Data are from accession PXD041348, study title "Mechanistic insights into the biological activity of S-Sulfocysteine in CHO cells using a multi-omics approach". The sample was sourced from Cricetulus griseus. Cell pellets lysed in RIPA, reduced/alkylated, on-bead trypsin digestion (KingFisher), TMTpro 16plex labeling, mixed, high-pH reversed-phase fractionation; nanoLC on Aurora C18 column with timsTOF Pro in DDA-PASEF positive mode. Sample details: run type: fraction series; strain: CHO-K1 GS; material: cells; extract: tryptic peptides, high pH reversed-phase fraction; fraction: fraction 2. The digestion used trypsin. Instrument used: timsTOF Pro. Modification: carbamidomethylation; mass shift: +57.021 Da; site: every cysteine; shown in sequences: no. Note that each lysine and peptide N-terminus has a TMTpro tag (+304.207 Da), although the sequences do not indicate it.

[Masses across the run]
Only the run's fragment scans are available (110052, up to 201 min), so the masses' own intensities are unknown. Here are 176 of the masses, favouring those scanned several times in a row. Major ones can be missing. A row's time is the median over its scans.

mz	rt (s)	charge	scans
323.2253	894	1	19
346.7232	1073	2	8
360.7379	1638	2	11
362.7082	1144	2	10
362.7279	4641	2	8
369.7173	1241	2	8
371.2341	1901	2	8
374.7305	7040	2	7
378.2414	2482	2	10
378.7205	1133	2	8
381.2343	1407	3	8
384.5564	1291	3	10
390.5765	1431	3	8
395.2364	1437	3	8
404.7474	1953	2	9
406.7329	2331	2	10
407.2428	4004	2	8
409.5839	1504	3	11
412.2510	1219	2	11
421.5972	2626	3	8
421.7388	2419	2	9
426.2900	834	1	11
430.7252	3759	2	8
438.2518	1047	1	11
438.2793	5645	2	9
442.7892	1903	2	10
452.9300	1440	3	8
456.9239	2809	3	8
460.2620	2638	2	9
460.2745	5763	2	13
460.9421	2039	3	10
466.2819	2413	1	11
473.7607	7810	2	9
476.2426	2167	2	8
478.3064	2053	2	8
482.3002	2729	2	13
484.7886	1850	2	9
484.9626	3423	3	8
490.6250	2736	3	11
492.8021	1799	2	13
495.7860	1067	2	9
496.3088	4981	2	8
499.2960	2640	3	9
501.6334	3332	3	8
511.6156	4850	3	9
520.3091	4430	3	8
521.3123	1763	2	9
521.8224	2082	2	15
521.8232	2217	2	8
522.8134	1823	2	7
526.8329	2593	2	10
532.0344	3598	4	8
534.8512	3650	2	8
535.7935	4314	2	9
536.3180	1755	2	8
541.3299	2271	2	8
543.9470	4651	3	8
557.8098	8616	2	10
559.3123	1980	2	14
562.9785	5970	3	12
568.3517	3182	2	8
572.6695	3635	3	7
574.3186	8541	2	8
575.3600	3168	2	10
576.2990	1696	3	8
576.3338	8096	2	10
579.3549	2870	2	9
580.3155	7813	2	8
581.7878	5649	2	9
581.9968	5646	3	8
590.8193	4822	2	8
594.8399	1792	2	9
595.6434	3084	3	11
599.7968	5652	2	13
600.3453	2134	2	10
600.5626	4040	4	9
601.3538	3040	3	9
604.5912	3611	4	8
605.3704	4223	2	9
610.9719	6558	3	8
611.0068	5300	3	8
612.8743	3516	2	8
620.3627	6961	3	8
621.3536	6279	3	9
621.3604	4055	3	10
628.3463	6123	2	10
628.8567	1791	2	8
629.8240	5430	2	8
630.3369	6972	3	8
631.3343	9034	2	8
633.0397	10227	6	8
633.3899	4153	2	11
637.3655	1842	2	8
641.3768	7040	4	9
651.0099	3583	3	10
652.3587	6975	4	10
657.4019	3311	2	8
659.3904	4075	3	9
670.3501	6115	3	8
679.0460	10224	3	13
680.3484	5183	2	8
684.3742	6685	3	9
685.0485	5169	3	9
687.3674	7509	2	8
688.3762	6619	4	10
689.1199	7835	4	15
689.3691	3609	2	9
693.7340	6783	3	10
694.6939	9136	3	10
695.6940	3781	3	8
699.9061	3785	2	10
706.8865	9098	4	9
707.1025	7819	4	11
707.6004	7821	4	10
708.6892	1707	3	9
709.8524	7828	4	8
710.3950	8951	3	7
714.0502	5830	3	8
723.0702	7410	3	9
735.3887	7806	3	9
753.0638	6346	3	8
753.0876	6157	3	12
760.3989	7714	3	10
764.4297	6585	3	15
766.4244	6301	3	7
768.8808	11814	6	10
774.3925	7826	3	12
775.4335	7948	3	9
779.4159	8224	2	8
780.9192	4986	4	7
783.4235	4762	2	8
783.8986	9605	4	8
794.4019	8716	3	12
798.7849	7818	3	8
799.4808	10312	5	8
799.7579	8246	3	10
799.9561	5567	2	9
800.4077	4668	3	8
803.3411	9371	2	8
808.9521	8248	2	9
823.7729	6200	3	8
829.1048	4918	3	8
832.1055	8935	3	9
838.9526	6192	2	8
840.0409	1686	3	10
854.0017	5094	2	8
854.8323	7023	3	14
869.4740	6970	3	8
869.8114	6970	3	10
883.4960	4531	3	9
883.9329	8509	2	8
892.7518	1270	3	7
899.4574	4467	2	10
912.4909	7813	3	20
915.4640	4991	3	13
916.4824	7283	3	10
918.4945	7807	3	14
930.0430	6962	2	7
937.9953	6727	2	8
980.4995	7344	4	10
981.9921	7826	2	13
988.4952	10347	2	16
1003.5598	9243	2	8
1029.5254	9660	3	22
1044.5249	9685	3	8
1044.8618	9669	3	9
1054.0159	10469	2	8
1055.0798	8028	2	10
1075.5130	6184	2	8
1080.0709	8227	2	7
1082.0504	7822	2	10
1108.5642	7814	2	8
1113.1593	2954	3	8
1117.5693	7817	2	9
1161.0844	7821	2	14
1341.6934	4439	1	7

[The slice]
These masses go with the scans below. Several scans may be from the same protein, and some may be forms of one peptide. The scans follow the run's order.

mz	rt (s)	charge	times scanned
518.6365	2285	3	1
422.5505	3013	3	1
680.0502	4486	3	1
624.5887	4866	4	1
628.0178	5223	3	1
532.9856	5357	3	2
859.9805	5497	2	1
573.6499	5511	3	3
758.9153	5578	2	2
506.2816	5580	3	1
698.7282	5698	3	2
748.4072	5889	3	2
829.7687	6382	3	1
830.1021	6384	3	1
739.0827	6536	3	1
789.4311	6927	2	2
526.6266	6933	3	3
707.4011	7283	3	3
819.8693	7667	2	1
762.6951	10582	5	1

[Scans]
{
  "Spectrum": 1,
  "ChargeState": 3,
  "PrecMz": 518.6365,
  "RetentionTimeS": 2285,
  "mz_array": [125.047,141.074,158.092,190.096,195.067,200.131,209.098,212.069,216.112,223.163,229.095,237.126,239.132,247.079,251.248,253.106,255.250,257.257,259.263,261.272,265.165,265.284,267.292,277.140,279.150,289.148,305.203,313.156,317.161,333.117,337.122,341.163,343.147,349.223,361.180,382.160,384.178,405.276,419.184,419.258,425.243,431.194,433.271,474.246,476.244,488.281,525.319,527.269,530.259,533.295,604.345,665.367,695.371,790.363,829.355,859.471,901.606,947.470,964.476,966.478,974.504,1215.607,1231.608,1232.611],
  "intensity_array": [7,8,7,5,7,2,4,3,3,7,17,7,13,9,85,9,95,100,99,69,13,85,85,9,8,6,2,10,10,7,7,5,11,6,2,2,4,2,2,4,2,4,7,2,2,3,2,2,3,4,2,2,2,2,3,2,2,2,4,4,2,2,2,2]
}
Interpretation: NNAVEDRK
Assignment confidence: 0.80
Source protein: CUG-BP-and ETR-3-like factor 1 (Celf1, G3GYL0), if the peptide is right
Peak labels:
b1: 419.26
b2: 533.30
b6: 947.47
b3: 604.35

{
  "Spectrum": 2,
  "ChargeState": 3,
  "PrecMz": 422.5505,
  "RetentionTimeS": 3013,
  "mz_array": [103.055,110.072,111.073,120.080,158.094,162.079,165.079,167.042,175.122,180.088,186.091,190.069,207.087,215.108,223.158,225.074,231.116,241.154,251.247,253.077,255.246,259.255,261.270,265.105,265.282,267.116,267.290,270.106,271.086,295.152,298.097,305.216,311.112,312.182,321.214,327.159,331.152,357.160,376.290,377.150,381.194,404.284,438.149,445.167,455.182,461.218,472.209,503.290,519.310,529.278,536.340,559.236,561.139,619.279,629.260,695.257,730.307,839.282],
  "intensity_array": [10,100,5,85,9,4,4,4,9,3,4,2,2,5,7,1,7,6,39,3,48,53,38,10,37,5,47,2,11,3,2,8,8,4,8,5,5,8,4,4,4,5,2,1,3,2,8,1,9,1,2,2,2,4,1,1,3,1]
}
Interpretation: VDQFCHR
Assignment confidence: 0.99
Source protein: SUMO-activating enzyme subunit 1 (A0A8C2MAB7)
Peak labels:
immonium H: 110.07
immonium F: 120.08
y1: 175.12
b2: 519.31
y1-NH3: 158.09
y3: 472.21
tag ion: 305.22
b1: 404.28
y2: 312.18
y4: 619.28
a1: 376.29
y2-NH3: 295.15
y3-NH3: 455.18
y5-NH3: 730.31
int(FCH): 445.17

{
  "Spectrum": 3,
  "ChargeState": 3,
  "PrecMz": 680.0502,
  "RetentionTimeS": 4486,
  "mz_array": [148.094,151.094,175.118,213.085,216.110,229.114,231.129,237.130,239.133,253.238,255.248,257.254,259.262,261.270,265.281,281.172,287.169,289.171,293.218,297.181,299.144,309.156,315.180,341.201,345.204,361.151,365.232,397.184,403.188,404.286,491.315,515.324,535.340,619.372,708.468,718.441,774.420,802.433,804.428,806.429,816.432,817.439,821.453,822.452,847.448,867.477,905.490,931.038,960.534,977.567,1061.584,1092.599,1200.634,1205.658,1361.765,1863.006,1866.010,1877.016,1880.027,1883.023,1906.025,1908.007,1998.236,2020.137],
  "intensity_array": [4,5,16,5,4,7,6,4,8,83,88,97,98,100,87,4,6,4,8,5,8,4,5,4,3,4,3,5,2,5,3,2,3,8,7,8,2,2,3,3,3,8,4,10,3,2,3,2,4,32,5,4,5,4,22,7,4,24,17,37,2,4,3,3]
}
Interpretation: VSQVVEDGPDTKR
Assignment confidence: 0.90
Source protein: SUMO-activating enzyme subunit 1 (A0A8C2MAB7)
Peak labels:
y6: 977.57
y1: 175.12
b3: 619.37
b4: 718.44
y3: 708.47
b7: 1061.58
b1: 404.29
y6-NH3: 960.53
y7: 1092.60
b2: 491.32
y11 2+: 774.42

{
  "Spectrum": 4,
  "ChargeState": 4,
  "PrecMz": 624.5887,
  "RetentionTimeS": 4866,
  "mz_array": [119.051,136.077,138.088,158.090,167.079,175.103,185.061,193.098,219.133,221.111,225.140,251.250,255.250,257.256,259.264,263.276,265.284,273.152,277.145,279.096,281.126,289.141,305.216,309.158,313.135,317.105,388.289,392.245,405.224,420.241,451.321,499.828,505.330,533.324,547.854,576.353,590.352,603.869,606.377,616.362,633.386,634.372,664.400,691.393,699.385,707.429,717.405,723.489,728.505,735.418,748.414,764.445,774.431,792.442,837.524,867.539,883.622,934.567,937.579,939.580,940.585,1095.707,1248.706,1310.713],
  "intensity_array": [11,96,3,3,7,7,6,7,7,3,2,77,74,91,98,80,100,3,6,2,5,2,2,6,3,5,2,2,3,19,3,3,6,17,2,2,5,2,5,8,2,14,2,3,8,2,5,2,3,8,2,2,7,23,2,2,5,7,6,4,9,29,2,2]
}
Interpretation: DLTTGYDDSQPDKK
Assignment confidence: 0.99
Source protein: Phosphoglucomutase-2 (Pgm2, G3IFE7)
Peak labels:
immonium Y: 136.08
y4: 1095.71
b5: 792.44
b1: 420.24
b2: 533.32
b3: 634.37
b4: 735.42
b3-H2O: 616.36
b5-H2O: 774.43
a2: 505.33
b4-H2O: 717.41
y2: 883.62
a3: 606.38
y1: 451.32
y3 2+: 499.83
a4: 707.43
tag ion: 305.22
y5-NH3 2+: 603.87
a5: 764.45
a1: 392.25

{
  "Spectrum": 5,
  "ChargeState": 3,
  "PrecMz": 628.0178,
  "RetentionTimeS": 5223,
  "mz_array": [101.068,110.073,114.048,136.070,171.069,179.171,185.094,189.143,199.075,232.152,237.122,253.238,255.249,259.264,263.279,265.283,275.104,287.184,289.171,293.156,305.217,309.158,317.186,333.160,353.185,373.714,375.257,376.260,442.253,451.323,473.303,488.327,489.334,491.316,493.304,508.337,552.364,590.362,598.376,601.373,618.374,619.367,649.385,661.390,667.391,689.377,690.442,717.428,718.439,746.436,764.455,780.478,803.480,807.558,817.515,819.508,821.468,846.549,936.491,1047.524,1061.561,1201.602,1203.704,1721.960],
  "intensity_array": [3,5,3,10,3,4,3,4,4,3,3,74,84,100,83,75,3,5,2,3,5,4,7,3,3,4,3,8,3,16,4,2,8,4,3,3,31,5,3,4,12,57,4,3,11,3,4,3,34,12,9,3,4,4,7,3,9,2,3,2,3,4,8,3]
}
Relative to scan 3, this peptide measures about 156.10 Da lighter. The peaks in common include that scan's b2, b3, b4 and b7. Shifted by that mass: scan 3's y3 to 552.36 (y2 here), y6 to 821.47 (y5 here), y7 to 936.49 (y6 here).
Interpretation: VSQVVEDGPDTK
Assignment confidence: 0.99
Source protein: SUMO-activating enzyme subunit 1 (A0A8C2MAB7)
Peak labels:
b3: 619.37
b4: 718.44
y2: 552.36
y1: 451.32
y4-H2O: 746.44
y3: 667.39
y5: 821.47
y4: 764.46
b5: 817.52
b2: 491.32
a4: 690.44
b2-H2O: 473.30
y3-H2O: 649.39
b3-H2O: 601.37
b7: 1061.56
y6: 936.49
y7-H2O: 1047.52

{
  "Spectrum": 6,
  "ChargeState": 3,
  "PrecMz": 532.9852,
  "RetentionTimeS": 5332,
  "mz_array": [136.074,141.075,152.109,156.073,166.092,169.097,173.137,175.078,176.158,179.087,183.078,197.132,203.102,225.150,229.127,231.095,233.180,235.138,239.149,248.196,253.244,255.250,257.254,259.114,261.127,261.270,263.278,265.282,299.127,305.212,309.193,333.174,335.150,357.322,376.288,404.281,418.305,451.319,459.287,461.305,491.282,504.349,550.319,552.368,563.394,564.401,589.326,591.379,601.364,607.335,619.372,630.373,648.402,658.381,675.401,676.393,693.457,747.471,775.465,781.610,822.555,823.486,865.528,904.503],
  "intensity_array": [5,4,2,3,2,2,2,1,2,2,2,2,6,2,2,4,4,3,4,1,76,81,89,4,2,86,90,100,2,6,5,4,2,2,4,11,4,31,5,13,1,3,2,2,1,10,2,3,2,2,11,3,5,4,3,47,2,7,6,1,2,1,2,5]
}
Interpretation: VGASGVEEIK
Assignment confidence: 0.99
Source protein: non-specific serine/threonine protein kinase (Stk38, A0A3L7IER1)
Peak labels:
b5: 676.39
y1: 451.32
b2: 461.31
b1: 404.28
b4: 619.37
y2: 564.40
a6: 747.47
b6: 775.47
tag ion: 305.21
a5: 648.40
b7: 904.50
b5-H2O: 658.38
a1: 376.29
a4: 591.38
a3: 504.35
b4-H2O: 601.36

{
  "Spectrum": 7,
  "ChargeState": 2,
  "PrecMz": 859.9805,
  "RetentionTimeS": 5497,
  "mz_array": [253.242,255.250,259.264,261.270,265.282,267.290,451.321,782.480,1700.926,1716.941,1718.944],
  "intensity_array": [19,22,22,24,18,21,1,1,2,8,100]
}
Interpretation: LDSSETTMVK
Assignment confidence: 0.60
Source protein: SUMO-activating enzyme subunit 1 (A0A8C2MAB7), if the peptide is right
Peak labels:
p: 1718.94
y1: 451.32
y4: 782.48

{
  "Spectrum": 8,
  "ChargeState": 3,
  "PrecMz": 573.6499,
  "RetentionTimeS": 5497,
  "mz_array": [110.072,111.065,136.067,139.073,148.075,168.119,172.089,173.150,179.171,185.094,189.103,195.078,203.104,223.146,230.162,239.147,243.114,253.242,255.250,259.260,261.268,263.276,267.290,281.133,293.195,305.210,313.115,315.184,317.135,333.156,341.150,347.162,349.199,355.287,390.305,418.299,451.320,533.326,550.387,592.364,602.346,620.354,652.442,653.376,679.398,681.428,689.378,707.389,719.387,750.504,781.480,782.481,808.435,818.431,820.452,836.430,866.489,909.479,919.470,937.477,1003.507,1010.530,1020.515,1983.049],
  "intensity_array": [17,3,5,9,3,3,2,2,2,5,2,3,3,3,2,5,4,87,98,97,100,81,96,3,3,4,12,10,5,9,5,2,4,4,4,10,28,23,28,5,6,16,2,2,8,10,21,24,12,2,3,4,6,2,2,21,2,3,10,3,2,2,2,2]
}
Interpretation: LDSSETTMVK
Assignment confidence: 0.90
Source protein: SUMO-activating enzyme subunit 1 (A0A8C2MAB7)
Peak labels:
y2: 550.39
y1: 451.32
b4: 707.39
b2: 533.33
b4-H2O: 689.38
b5: 836.43
b3: 620.35
y3: 681.43
b6-H2O: 919.47
b1: 418.30
a4: 679.40
b3-H2O: 602.35
a5: 808.44
a3: 592.36
a1: 390.31
y4: 782.48
b6: 937.48
a6: 909.48
y5-NH3: 866.49
b7-H2O: 1020.52

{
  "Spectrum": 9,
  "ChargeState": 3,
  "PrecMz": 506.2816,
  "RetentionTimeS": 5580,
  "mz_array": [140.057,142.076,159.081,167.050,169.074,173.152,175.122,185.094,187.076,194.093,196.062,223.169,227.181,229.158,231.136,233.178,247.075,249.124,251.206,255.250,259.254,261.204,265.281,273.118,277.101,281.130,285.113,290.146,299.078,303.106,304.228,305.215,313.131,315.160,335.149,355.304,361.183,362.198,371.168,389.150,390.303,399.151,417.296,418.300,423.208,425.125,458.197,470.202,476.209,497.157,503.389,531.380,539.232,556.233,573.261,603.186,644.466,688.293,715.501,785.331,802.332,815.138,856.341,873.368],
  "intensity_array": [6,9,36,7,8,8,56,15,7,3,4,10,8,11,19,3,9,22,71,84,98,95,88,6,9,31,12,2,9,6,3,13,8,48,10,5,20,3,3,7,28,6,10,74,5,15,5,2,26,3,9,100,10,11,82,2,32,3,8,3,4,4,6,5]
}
Interpretation: IILANDPDADR
Assignment confidence: 0.99
Source protein: Phosphoglucomutase-2 (Pgm2, G3IFE7)
Peak labels:
b2: 531.38
y5: 573.26
b1: 418.30
y1: 175.12
b3: 644.47
a1: 390.30
y4: 476.21
y3: 361.18
tag ion: 305.22
y5-NH3: 556.23
a2: 503.39
b4: 715.50
y2-NH3: 273.12
y8-NH3: 856.34
int(DPDA): 399.15
y8: 873.37
y4-H2O: 458.20
y7: 802.33
y6: 688.29
y2: 290.15

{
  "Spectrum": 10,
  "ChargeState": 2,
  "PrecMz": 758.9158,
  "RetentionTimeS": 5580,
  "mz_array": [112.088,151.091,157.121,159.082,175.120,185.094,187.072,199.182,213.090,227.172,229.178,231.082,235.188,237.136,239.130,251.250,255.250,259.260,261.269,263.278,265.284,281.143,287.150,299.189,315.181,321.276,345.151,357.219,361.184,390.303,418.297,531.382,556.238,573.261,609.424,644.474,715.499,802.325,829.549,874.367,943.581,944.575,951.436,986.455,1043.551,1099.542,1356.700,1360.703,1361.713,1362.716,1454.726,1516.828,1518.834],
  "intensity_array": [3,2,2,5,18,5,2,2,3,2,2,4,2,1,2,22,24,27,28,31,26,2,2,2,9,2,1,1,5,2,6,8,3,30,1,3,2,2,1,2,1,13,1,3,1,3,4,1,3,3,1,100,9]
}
Same neutral mass as scan 9, in a different charge state and at about the same time. Shared peaks include that scan's b1, b2, b3, b4, y1, y3, y5 and y7.
Interpretation: IILANDPDADR
Assignment confidence: 0.99
Source protein: Phosphoglucomutase-2 (Pgm2, G3IFE7)
Peak labels:
p: 1516.83
y5: 573.26
y1: 175.12
b6: 944.58
b2: 531.38
b1: 418.30
y3: 361.18
y5-NH3: 556.24
y9: 986.46
y10: 1099.54
b3: 644.47
immonium R-NH3: 112.09
b4: 715.50
a1: 390.30
y7: 802.33
b5: 829.55

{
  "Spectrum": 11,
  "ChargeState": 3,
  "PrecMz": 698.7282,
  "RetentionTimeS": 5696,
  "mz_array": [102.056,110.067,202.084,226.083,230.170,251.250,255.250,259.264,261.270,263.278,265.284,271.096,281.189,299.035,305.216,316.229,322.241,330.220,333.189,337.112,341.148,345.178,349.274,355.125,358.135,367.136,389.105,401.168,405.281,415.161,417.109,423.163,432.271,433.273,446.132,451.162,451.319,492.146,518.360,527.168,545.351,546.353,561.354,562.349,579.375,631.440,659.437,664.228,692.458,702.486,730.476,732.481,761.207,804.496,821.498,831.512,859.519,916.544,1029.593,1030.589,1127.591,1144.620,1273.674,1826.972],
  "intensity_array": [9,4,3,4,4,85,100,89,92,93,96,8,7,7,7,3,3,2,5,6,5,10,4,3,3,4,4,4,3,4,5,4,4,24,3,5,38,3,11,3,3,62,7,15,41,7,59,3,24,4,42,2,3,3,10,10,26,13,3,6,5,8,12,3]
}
Interpretation: QLIAEGNNEELQK
Assignment confidence: 0.99
Source protein: Phosphoglucomutase-2 (Pgm2, G3IFE7)
Peak labels:
b2: 546.35
b3: 659.44
b4: 730.48
y2: 579.38
y1: 451.32
b5: 859.52
b1: 433.27
y3: 692.46
y2-NH3: 562.35
b6: 916.54
b9: 1273.67
a2: 518.36
y4: 821.50
immonium E: 102.06
b8: 1144.62
a3: 631.44
tag ion: 305.22
b7: 1030.59
b8-NH3: 1127.59
a4: 702.49
a1: 405.28
int(NNE): 358.14

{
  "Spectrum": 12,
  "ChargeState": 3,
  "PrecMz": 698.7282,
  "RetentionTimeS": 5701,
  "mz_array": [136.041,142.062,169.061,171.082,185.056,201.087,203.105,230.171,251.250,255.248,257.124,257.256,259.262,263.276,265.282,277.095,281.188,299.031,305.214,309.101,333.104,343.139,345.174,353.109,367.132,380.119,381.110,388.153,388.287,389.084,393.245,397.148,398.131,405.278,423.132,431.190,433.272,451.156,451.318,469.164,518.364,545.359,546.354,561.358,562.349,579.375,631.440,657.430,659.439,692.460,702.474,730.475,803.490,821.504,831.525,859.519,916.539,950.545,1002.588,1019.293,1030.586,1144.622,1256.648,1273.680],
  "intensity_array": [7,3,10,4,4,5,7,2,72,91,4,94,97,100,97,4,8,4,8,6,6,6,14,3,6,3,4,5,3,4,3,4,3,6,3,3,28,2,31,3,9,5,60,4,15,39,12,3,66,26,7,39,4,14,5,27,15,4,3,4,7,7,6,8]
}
The same precursor as scan 11 and at about the same time. Recurring here: scan 11's b5, b6, b7, b8, y1, y2, y3 and y4.
Interpretation: QLIAEGNNEELQK
Assignment confidence: 0.99
Source protein: Phosphoglucomutase-2 (Pgm2, G3IFE7)
Peak labels:
b3: 659.44
b2: 546.35
b4: 730.48
y2: 579.38
y1: 451.32
b1: 433.27
b5: 859.52
y3: 692.46
b6: 916.54
y2-NH3: 562.35
y4: 821.50
a3: 631.44
a2: 518.36
tag ion: 305.21
b8: 1144.62
b7: 1030.59
a1: 405.28
b9-NH3: 1256.65
a5: 831.53
y5: 950.55
y4-H2O: 803.49
a7: 1002.59

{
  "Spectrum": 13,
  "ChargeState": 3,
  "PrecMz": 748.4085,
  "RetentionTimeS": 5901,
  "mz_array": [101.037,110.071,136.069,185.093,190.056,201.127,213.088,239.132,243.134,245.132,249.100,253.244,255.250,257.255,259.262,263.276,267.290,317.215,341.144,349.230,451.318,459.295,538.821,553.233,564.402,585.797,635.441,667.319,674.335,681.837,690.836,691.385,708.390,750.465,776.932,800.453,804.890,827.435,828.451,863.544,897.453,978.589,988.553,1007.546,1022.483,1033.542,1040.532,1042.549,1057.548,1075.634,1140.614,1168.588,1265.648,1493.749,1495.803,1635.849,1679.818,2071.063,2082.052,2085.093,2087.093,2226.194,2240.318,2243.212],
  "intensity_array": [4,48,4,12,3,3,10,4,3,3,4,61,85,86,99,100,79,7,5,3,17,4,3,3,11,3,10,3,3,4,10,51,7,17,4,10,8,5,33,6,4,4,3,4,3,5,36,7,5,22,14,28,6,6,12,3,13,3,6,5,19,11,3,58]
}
Interpretation: GTLDHPDQPDLDAIK
Assignment confidence: 0.99
Source protein: CUG-BP-and ETR-3-like factor 1 (Celf1, G3GYL0)
Peak labels:
p: 2243.21
b4: 691.39
immonium H: 110.07
b7: 1040.53
b5: 828.45
b8: 1168.59
y7: 1075.63
y1: 451.32
y4: 750.47
b13: 1679.82
y2: 564.40
y3: 635.44
b10 2+: 690.84
a5: 800.45
b12 2+: 804.89
y10 2+: 708.39
y5: 863.54
b11: 1493.75
b9: 1265.65
int(PDQ): 341.14
b10-H2O 2+: 681.84
y6: 978.59

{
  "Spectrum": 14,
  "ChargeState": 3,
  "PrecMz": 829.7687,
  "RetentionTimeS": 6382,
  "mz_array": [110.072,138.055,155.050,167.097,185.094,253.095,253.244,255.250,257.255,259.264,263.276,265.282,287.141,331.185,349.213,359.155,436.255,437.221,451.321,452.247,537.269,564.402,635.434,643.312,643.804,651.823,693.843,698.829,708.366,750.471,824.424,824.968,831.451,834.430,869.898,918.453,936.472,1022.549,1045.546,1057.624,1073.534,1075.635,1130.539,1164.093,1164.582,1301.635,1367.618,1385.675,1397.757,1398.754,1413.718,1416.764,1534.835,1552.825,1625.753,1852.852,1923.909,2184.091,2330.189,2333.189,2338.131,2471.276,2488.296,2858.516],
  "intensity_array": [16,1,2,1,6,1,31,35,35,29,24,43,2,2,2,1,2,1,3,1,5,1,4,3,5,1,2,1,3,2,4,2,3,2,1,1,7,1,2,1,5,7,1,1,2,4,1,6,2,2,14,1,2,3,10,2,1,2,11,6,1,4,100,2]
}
Interpretation: MNGTLDHP[Oxidation]DQ[Ammonia-loss]PDLDAIK
Assignment confidence: 0.35
Source protein: CUG-BP-and ETR-3-like factor 1 (Celf1, G3GYL0), if the peptide is right
Peak labels:
immonium H: 110.07
y7: 1075.64
b6: 936.47
b7: 1073.53
b7 2+: 537.27
y3: 635.43
b9: 1301.64
b4: 708.37
y1: 451.32
y4: 750.47
b1: 436.26
b14: 1852.85
a7: 1045.55
b6-H2O: 918.45
y7-H2O: 1057.62
y2: 564.40
b15: 1923.91

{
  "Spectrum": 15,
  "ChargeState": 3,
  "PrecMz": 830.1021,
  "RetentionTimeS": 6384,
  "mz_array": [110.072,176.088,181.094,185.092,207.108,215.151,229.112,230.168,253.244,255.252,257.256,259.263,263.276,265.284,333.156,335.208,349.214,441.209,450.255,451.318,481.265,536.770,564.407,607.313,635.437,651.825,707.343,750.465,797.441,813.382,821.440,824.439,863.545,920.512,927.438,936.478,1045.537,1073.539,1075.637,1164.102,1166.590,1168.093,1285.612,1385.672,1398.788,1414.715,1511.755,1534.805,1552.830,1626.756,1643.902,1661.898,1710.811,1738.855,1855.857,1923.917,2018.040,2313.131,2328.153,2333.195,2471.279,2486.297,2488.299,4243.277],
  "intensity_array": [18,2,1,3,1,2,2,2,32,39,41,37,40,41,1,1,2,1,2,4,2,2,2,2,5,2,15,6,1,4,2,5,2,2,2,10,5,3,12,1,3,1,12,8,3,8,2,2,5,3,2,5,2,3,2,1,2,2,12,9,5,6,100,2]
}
Compared with scan 13, this peptide measures about 245.08 Da heavier. Shared peaks include that scan's y1, y2, y3, y4, y5 and y7. Shifted by that mass, divided by the ion's charge: that scan's b4 to 936.48 (b6 here), b5 to 1073.54 (b7 here), b7 to 1285.61 (b9 here), b10 2+ to 813.38 (b12 2+ here), b11 to 1738.86 (b13 here).
Interpretation: MNGTLDHPDQPDLDAIK
Assignment confidence: 0.99
Source protein: CUG-BP-and ETR-3-like factor 1 (Celf1, G3GYL0)
Peak labels:
p: 2488.30
immonium H: 110.07
b10 2+: 707.34
y7: 1075.64
b9: 1285.61
b6: 936.48
y4: 750.47
a7: 1045.54
p-NH3 3+: 824.44
y11: 1552.83
y3: 635.44
y1: 451.32
b12 2+: 813.38
b7: 1073.54
b13: 1738.86
b14 2+: 927.44
y2: 564.41
y5: 863.55
b5: 821.44
b3: 607.31
y11-H2O: 1534.81

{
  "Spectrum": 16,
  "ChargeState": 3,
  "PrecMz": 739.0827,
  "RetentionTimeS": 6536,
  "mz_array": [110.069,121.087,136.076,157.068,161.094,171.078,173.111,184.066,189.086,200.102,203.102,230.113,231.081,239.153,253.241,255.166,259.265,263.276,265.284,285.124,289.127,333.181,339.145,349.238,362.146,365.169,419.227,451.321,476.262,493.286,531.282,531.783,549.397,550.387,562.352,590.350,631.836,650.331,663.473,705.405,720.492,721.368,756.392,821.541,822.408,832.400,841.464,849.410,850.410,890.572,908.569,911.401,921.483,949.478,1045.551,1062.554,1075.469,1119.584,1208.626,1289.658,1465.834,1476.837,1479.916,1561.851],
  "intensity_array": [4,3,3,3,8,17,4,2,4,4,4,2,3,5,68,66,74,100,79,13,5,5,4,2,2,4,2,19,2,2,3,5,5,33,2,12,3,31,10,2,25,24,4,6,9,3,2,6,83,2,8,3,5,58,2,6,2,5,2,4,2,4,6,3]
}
Interpretation: SEEAEVLGSTSTGIVK
Assignment confidence: 0.99
Source protein: WD repeat-containing protein 44 (Wdr44, A0A8C2MV02)
Peak labels:
b5: 850.41
b6: 949.48
y2: 550.39
b3: 650.33
y4: 720.49
b4: 721.37
y1: 451.32
y3: 663.47
y6: 908.57
y5: 821.54
b7: 1062.55
a6: 921.48
b8: 1119.58
b10-H2O: 1289.66
b5-H2O: 832.40

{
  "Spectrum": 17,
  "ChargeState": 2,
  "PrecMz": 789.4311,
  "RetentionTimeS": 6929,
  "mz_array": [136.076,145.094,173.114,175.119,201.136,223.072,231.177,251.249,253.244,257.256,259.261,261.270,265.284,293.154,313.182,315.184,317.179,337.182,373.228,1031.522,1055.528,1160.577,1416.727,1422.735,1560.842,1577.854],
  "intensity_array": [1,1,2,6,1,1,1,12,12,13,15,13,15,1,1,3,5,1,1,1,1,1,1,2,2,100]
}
Interpretation: LEQETAQWLR
Assignment confidence: 0.90
Source protein: Phosphoglucomutase-2 (Pgm2, G3IFE7)
Peak labels:
p: 1577.85
y1: 175.12
y9: 1160.58
y8: 1031.52

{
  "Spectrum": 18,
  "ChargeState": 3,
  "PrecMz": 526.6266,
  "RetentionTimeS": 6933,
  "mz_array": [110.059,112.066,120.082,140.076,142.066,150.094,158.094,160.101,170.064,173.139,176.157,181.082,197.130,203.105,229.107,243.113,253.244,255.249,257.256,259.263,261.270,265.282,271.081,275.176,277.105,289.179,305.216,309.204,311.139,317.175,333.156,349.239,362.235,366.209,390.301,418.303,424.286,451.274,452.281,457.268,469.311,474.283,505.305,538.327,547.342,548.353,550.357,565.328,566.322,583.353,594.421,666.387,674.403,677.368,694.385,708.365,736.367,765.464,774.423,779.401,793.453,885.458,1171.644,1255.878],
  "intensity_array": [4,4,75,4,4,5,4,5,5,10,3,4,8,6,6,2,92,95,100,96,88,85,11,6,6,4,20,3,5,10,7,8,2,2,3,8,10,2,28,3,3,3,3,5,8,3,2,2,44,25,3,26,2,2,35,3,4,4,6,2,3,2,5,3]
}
Interpretation: LEQETAQWLR
Assignment confidence: 0.90
Source protein: Phosphoglucomutase-2 (Pgm2, G3IFE7)
Peak labels:
tag ion: 305.22
b1: 418.30
b2: 547.34
y6: 774.42
y1-NH3: 158.09
y3: 474.28
a1: 390.30
y7-H2O: 885.46

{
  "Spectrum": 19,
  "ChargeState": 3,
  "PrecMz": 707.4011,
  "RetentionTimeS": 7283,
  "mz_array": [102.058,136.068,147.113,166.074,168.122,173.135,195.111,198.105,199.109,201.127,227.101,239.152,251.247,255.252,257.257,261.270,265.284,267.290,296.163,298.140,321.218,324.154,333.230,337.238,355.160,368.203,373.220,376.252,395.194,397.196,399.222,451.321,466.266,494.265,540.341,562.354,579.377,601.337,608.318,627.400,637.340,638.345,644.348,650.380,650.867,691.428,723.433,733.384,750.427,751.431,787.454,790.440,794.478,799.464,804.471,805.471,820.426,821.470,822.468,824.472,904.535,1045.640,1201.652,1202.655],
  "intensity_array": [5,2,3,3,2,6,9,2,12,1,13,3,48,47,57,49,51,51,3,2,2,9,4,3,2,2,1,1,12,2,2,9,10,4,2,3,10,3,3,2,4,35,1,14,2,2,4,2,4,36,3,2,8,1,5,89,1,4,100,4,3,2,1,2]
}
Interpretation: AFDLAPPEAVPEQK
Assignment confidence: 0.99
Source protein: Phosphoglucomutase-2 (Pgm2, G3IFE7)
Peak labels:
b5: 822.47
y4: 805.47
b4: 751.43
b3: 638.35
int(APPE): 395.19
y2: 579.38
int(PPE): 324.15
y1: 451.32
b5-H2O: 804.47
a4: 723.43
y4-H2O: 787.45
y8 2+: 601.34
y5: 904.54
y2-NH3: 562.35
int(PEA): 298.14
int(PEQ): 355.16
y12-H2O 2+: 790.44
y8: 1201.65
b1: 376.25

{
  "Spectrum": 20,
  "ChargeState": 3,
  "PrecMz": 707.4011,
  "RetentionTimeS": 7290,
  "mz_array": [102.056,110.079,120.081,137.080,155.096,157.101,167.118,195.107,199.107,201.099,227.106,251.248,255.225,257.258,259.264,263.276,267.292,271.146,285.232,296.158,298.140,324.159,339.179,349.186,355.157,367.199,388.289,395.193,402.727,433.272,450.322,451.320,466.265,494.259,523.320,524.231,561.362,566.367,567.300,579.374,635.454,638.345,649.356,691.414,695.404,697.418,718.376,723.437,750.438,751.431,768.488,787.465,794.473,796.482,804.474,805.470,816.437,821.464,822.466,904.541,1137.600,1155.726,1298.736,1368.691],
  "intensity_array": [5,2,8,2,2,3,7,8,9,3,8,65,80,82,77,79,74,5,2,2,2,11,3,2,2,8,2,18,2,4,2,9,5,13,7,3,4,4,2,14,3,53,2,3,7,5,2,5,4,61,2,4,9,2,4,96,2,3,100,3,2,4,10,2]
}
Same precursor as scan 19 and at about the same time. Shared peaks include scan 19's b3, b4, b5, y1, y2, y4 and y5.
Interpretation: AFDLAPPEAVPEQK
Assignment confidence: 0.99
Source protein: Phosphoglucomutase-2 (Pgm2, G3IFE7)
Peak labels:
b5: 822.47
y4: 805.47
b4: 751.43
b3: 638.35
int(APPE): 395.19
y2: 579.37
int(PPEAV): 494.26
y9: 1298.74
y1: 451.32
a5: 794.47
immonium F: 120.08
b2: 523.32
a4: 723.44
immonium E: 102.06
y4-H2O: 787.47
y5: 904.54
int(PEA): 298.14

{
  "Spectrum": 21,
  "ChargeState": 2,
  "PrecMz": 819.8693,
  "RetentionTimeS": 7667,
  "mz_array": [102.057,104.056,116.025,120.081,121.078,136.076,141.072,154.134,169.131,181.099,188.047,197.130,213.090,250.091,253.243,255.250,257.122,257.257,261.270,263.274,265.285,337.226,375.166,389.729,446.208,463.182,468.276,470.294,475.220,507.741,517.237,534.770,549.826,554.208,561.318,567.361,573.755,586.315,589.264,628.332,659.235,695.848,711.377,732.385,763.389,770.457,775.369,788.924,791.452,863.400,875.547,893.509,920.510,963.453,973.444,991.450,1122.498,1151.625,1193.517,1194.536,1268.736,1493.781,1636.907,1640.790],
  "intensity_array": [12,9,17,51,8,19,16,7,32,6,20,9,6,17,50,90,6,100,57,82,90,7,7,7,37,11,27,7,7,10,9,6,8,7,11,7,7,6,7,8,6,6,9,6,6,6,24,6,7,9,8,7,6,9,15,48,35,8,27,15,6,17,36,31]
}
Interpretation: YCFSEMAPVCA
Assignment confidence: 0.98
Source protein: SUMO-activating enzyme subunit 1 (A0A8C2MAB7)
Peak labels:
immonium F: 120.08
b5: 991.45
y4: 446.21
b6: 1122.50
b7: 1193.52
b1: 468.28
b3: 775.37
immonium Y: 136.08
b5-H2O: 973.44
a5: 963.45
y5: 517.24

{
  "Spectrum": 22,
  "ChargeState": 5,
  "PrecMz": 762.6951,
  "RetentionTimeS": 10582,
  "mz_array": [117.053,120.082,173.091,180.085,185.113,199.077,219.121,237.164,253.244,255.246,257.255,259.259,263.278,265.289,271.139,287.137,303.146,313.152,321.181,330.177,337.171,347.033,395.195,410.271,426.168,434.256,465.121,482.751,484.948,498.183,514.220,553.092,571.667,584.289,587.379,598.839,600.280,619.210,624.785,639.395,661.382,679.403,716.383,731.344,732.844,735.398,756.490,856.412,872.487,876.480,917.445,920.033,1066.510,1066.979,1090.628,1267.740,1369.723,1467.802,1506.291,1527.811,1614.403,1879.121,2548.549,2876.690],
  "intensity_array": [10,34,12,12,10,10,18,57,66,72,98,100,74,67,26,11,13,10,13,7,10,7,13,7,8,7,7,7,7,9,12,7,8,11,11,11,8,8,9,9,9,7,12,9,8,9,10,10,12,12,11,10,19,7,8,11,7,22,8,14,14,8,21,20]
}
Interpretation: none found

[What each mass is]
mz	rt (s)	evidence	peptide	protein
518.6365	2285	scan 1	NNAVEDRK (uncertain)	Celf1, if the peptide is right
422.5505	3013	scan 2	VDQFCHR	SUMO-activating enzyme subunit 1 (A0A8C2MAB7)
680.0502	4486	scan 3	VSQVVEDGPDTKR	SUMO-activating enzyme subunit 1 (A0A8C2MAB7)
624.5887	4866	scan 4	DLTTGYDDSQPDKK	Pgm2
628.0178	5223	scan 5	VSQVVEDGPDTK	SUMO-activating enzyme subunit 1 (A0A8C2MAB7)
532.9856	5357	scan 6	VGASGVEEIK	Stk38
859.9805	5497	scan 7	LDSSETTMVK (uncertain)	SUMO-activating enzyme subunit 1 (A0A8C2MAB7), if the peptide is right
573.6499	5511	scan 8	LDSSETTMVK	SUMO-activating enzyme subunit 1 (A0A8C2MAB7)
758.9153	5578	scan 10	IILANDPDADR	Pgm2
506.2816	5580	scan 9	IILANDPDADR	Pgm2
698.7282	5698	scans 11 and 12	QLIAEGNNEELQK	Pgm2
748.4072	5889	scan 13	GTLDHPDQPDLDAIK	Celf1
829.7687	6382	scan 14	MNGTLDHP[Oxidation]DQ[Ammonia-loss]PDLDAIK (only a guess)	Celf1, if the peptide is right
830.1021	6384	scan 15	MNGTLDHPDQPDLDAIK	Celf1
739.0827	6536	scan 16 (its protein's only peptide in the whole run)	SEEAEVLGSTSTGIVK	Wdr44 (rests on one peptide)
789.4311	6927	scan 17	LEQETAQWLR	Pgm2
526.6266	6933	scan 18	LEQETAQWLR	Pgm2
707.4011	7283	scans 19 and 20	AFDLAPPEAVPEQK	Pgm2
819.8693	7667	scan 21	YCFSEMAPVCA	SUMO-activating enzyme subunit 1 (A0A8C2MAB7)
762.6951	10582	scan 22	not assigned	-

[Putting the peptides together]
- Scans 2, 3, 5, 8 and 21: 5 peptides of SUMO-activating enzyme subunit 1 (A0A8C2MAB7). These scans cover residues 148-154, 190-202, 205-214 and 300-310 of its 352 residues. Scan 7 may belong here too.
- Scans 4, 9, 10, 11, 12, 17, 18, 19 and 20: 5 peptides of Phosphoglucomutase-2 (Pgm2, G3IFE7). These scans cover residues 23-32, 45-57, 277-290, 325-335 and 528-541 of its 620 residues.
- Scans 13 and 15: 2 peptides of CUG-BP-and ETR-3-like factor 1 (Celf1, G3GYL0). These scans cover residues 28-44 of its 514 residues. Scans 1 and 14 may belong here too.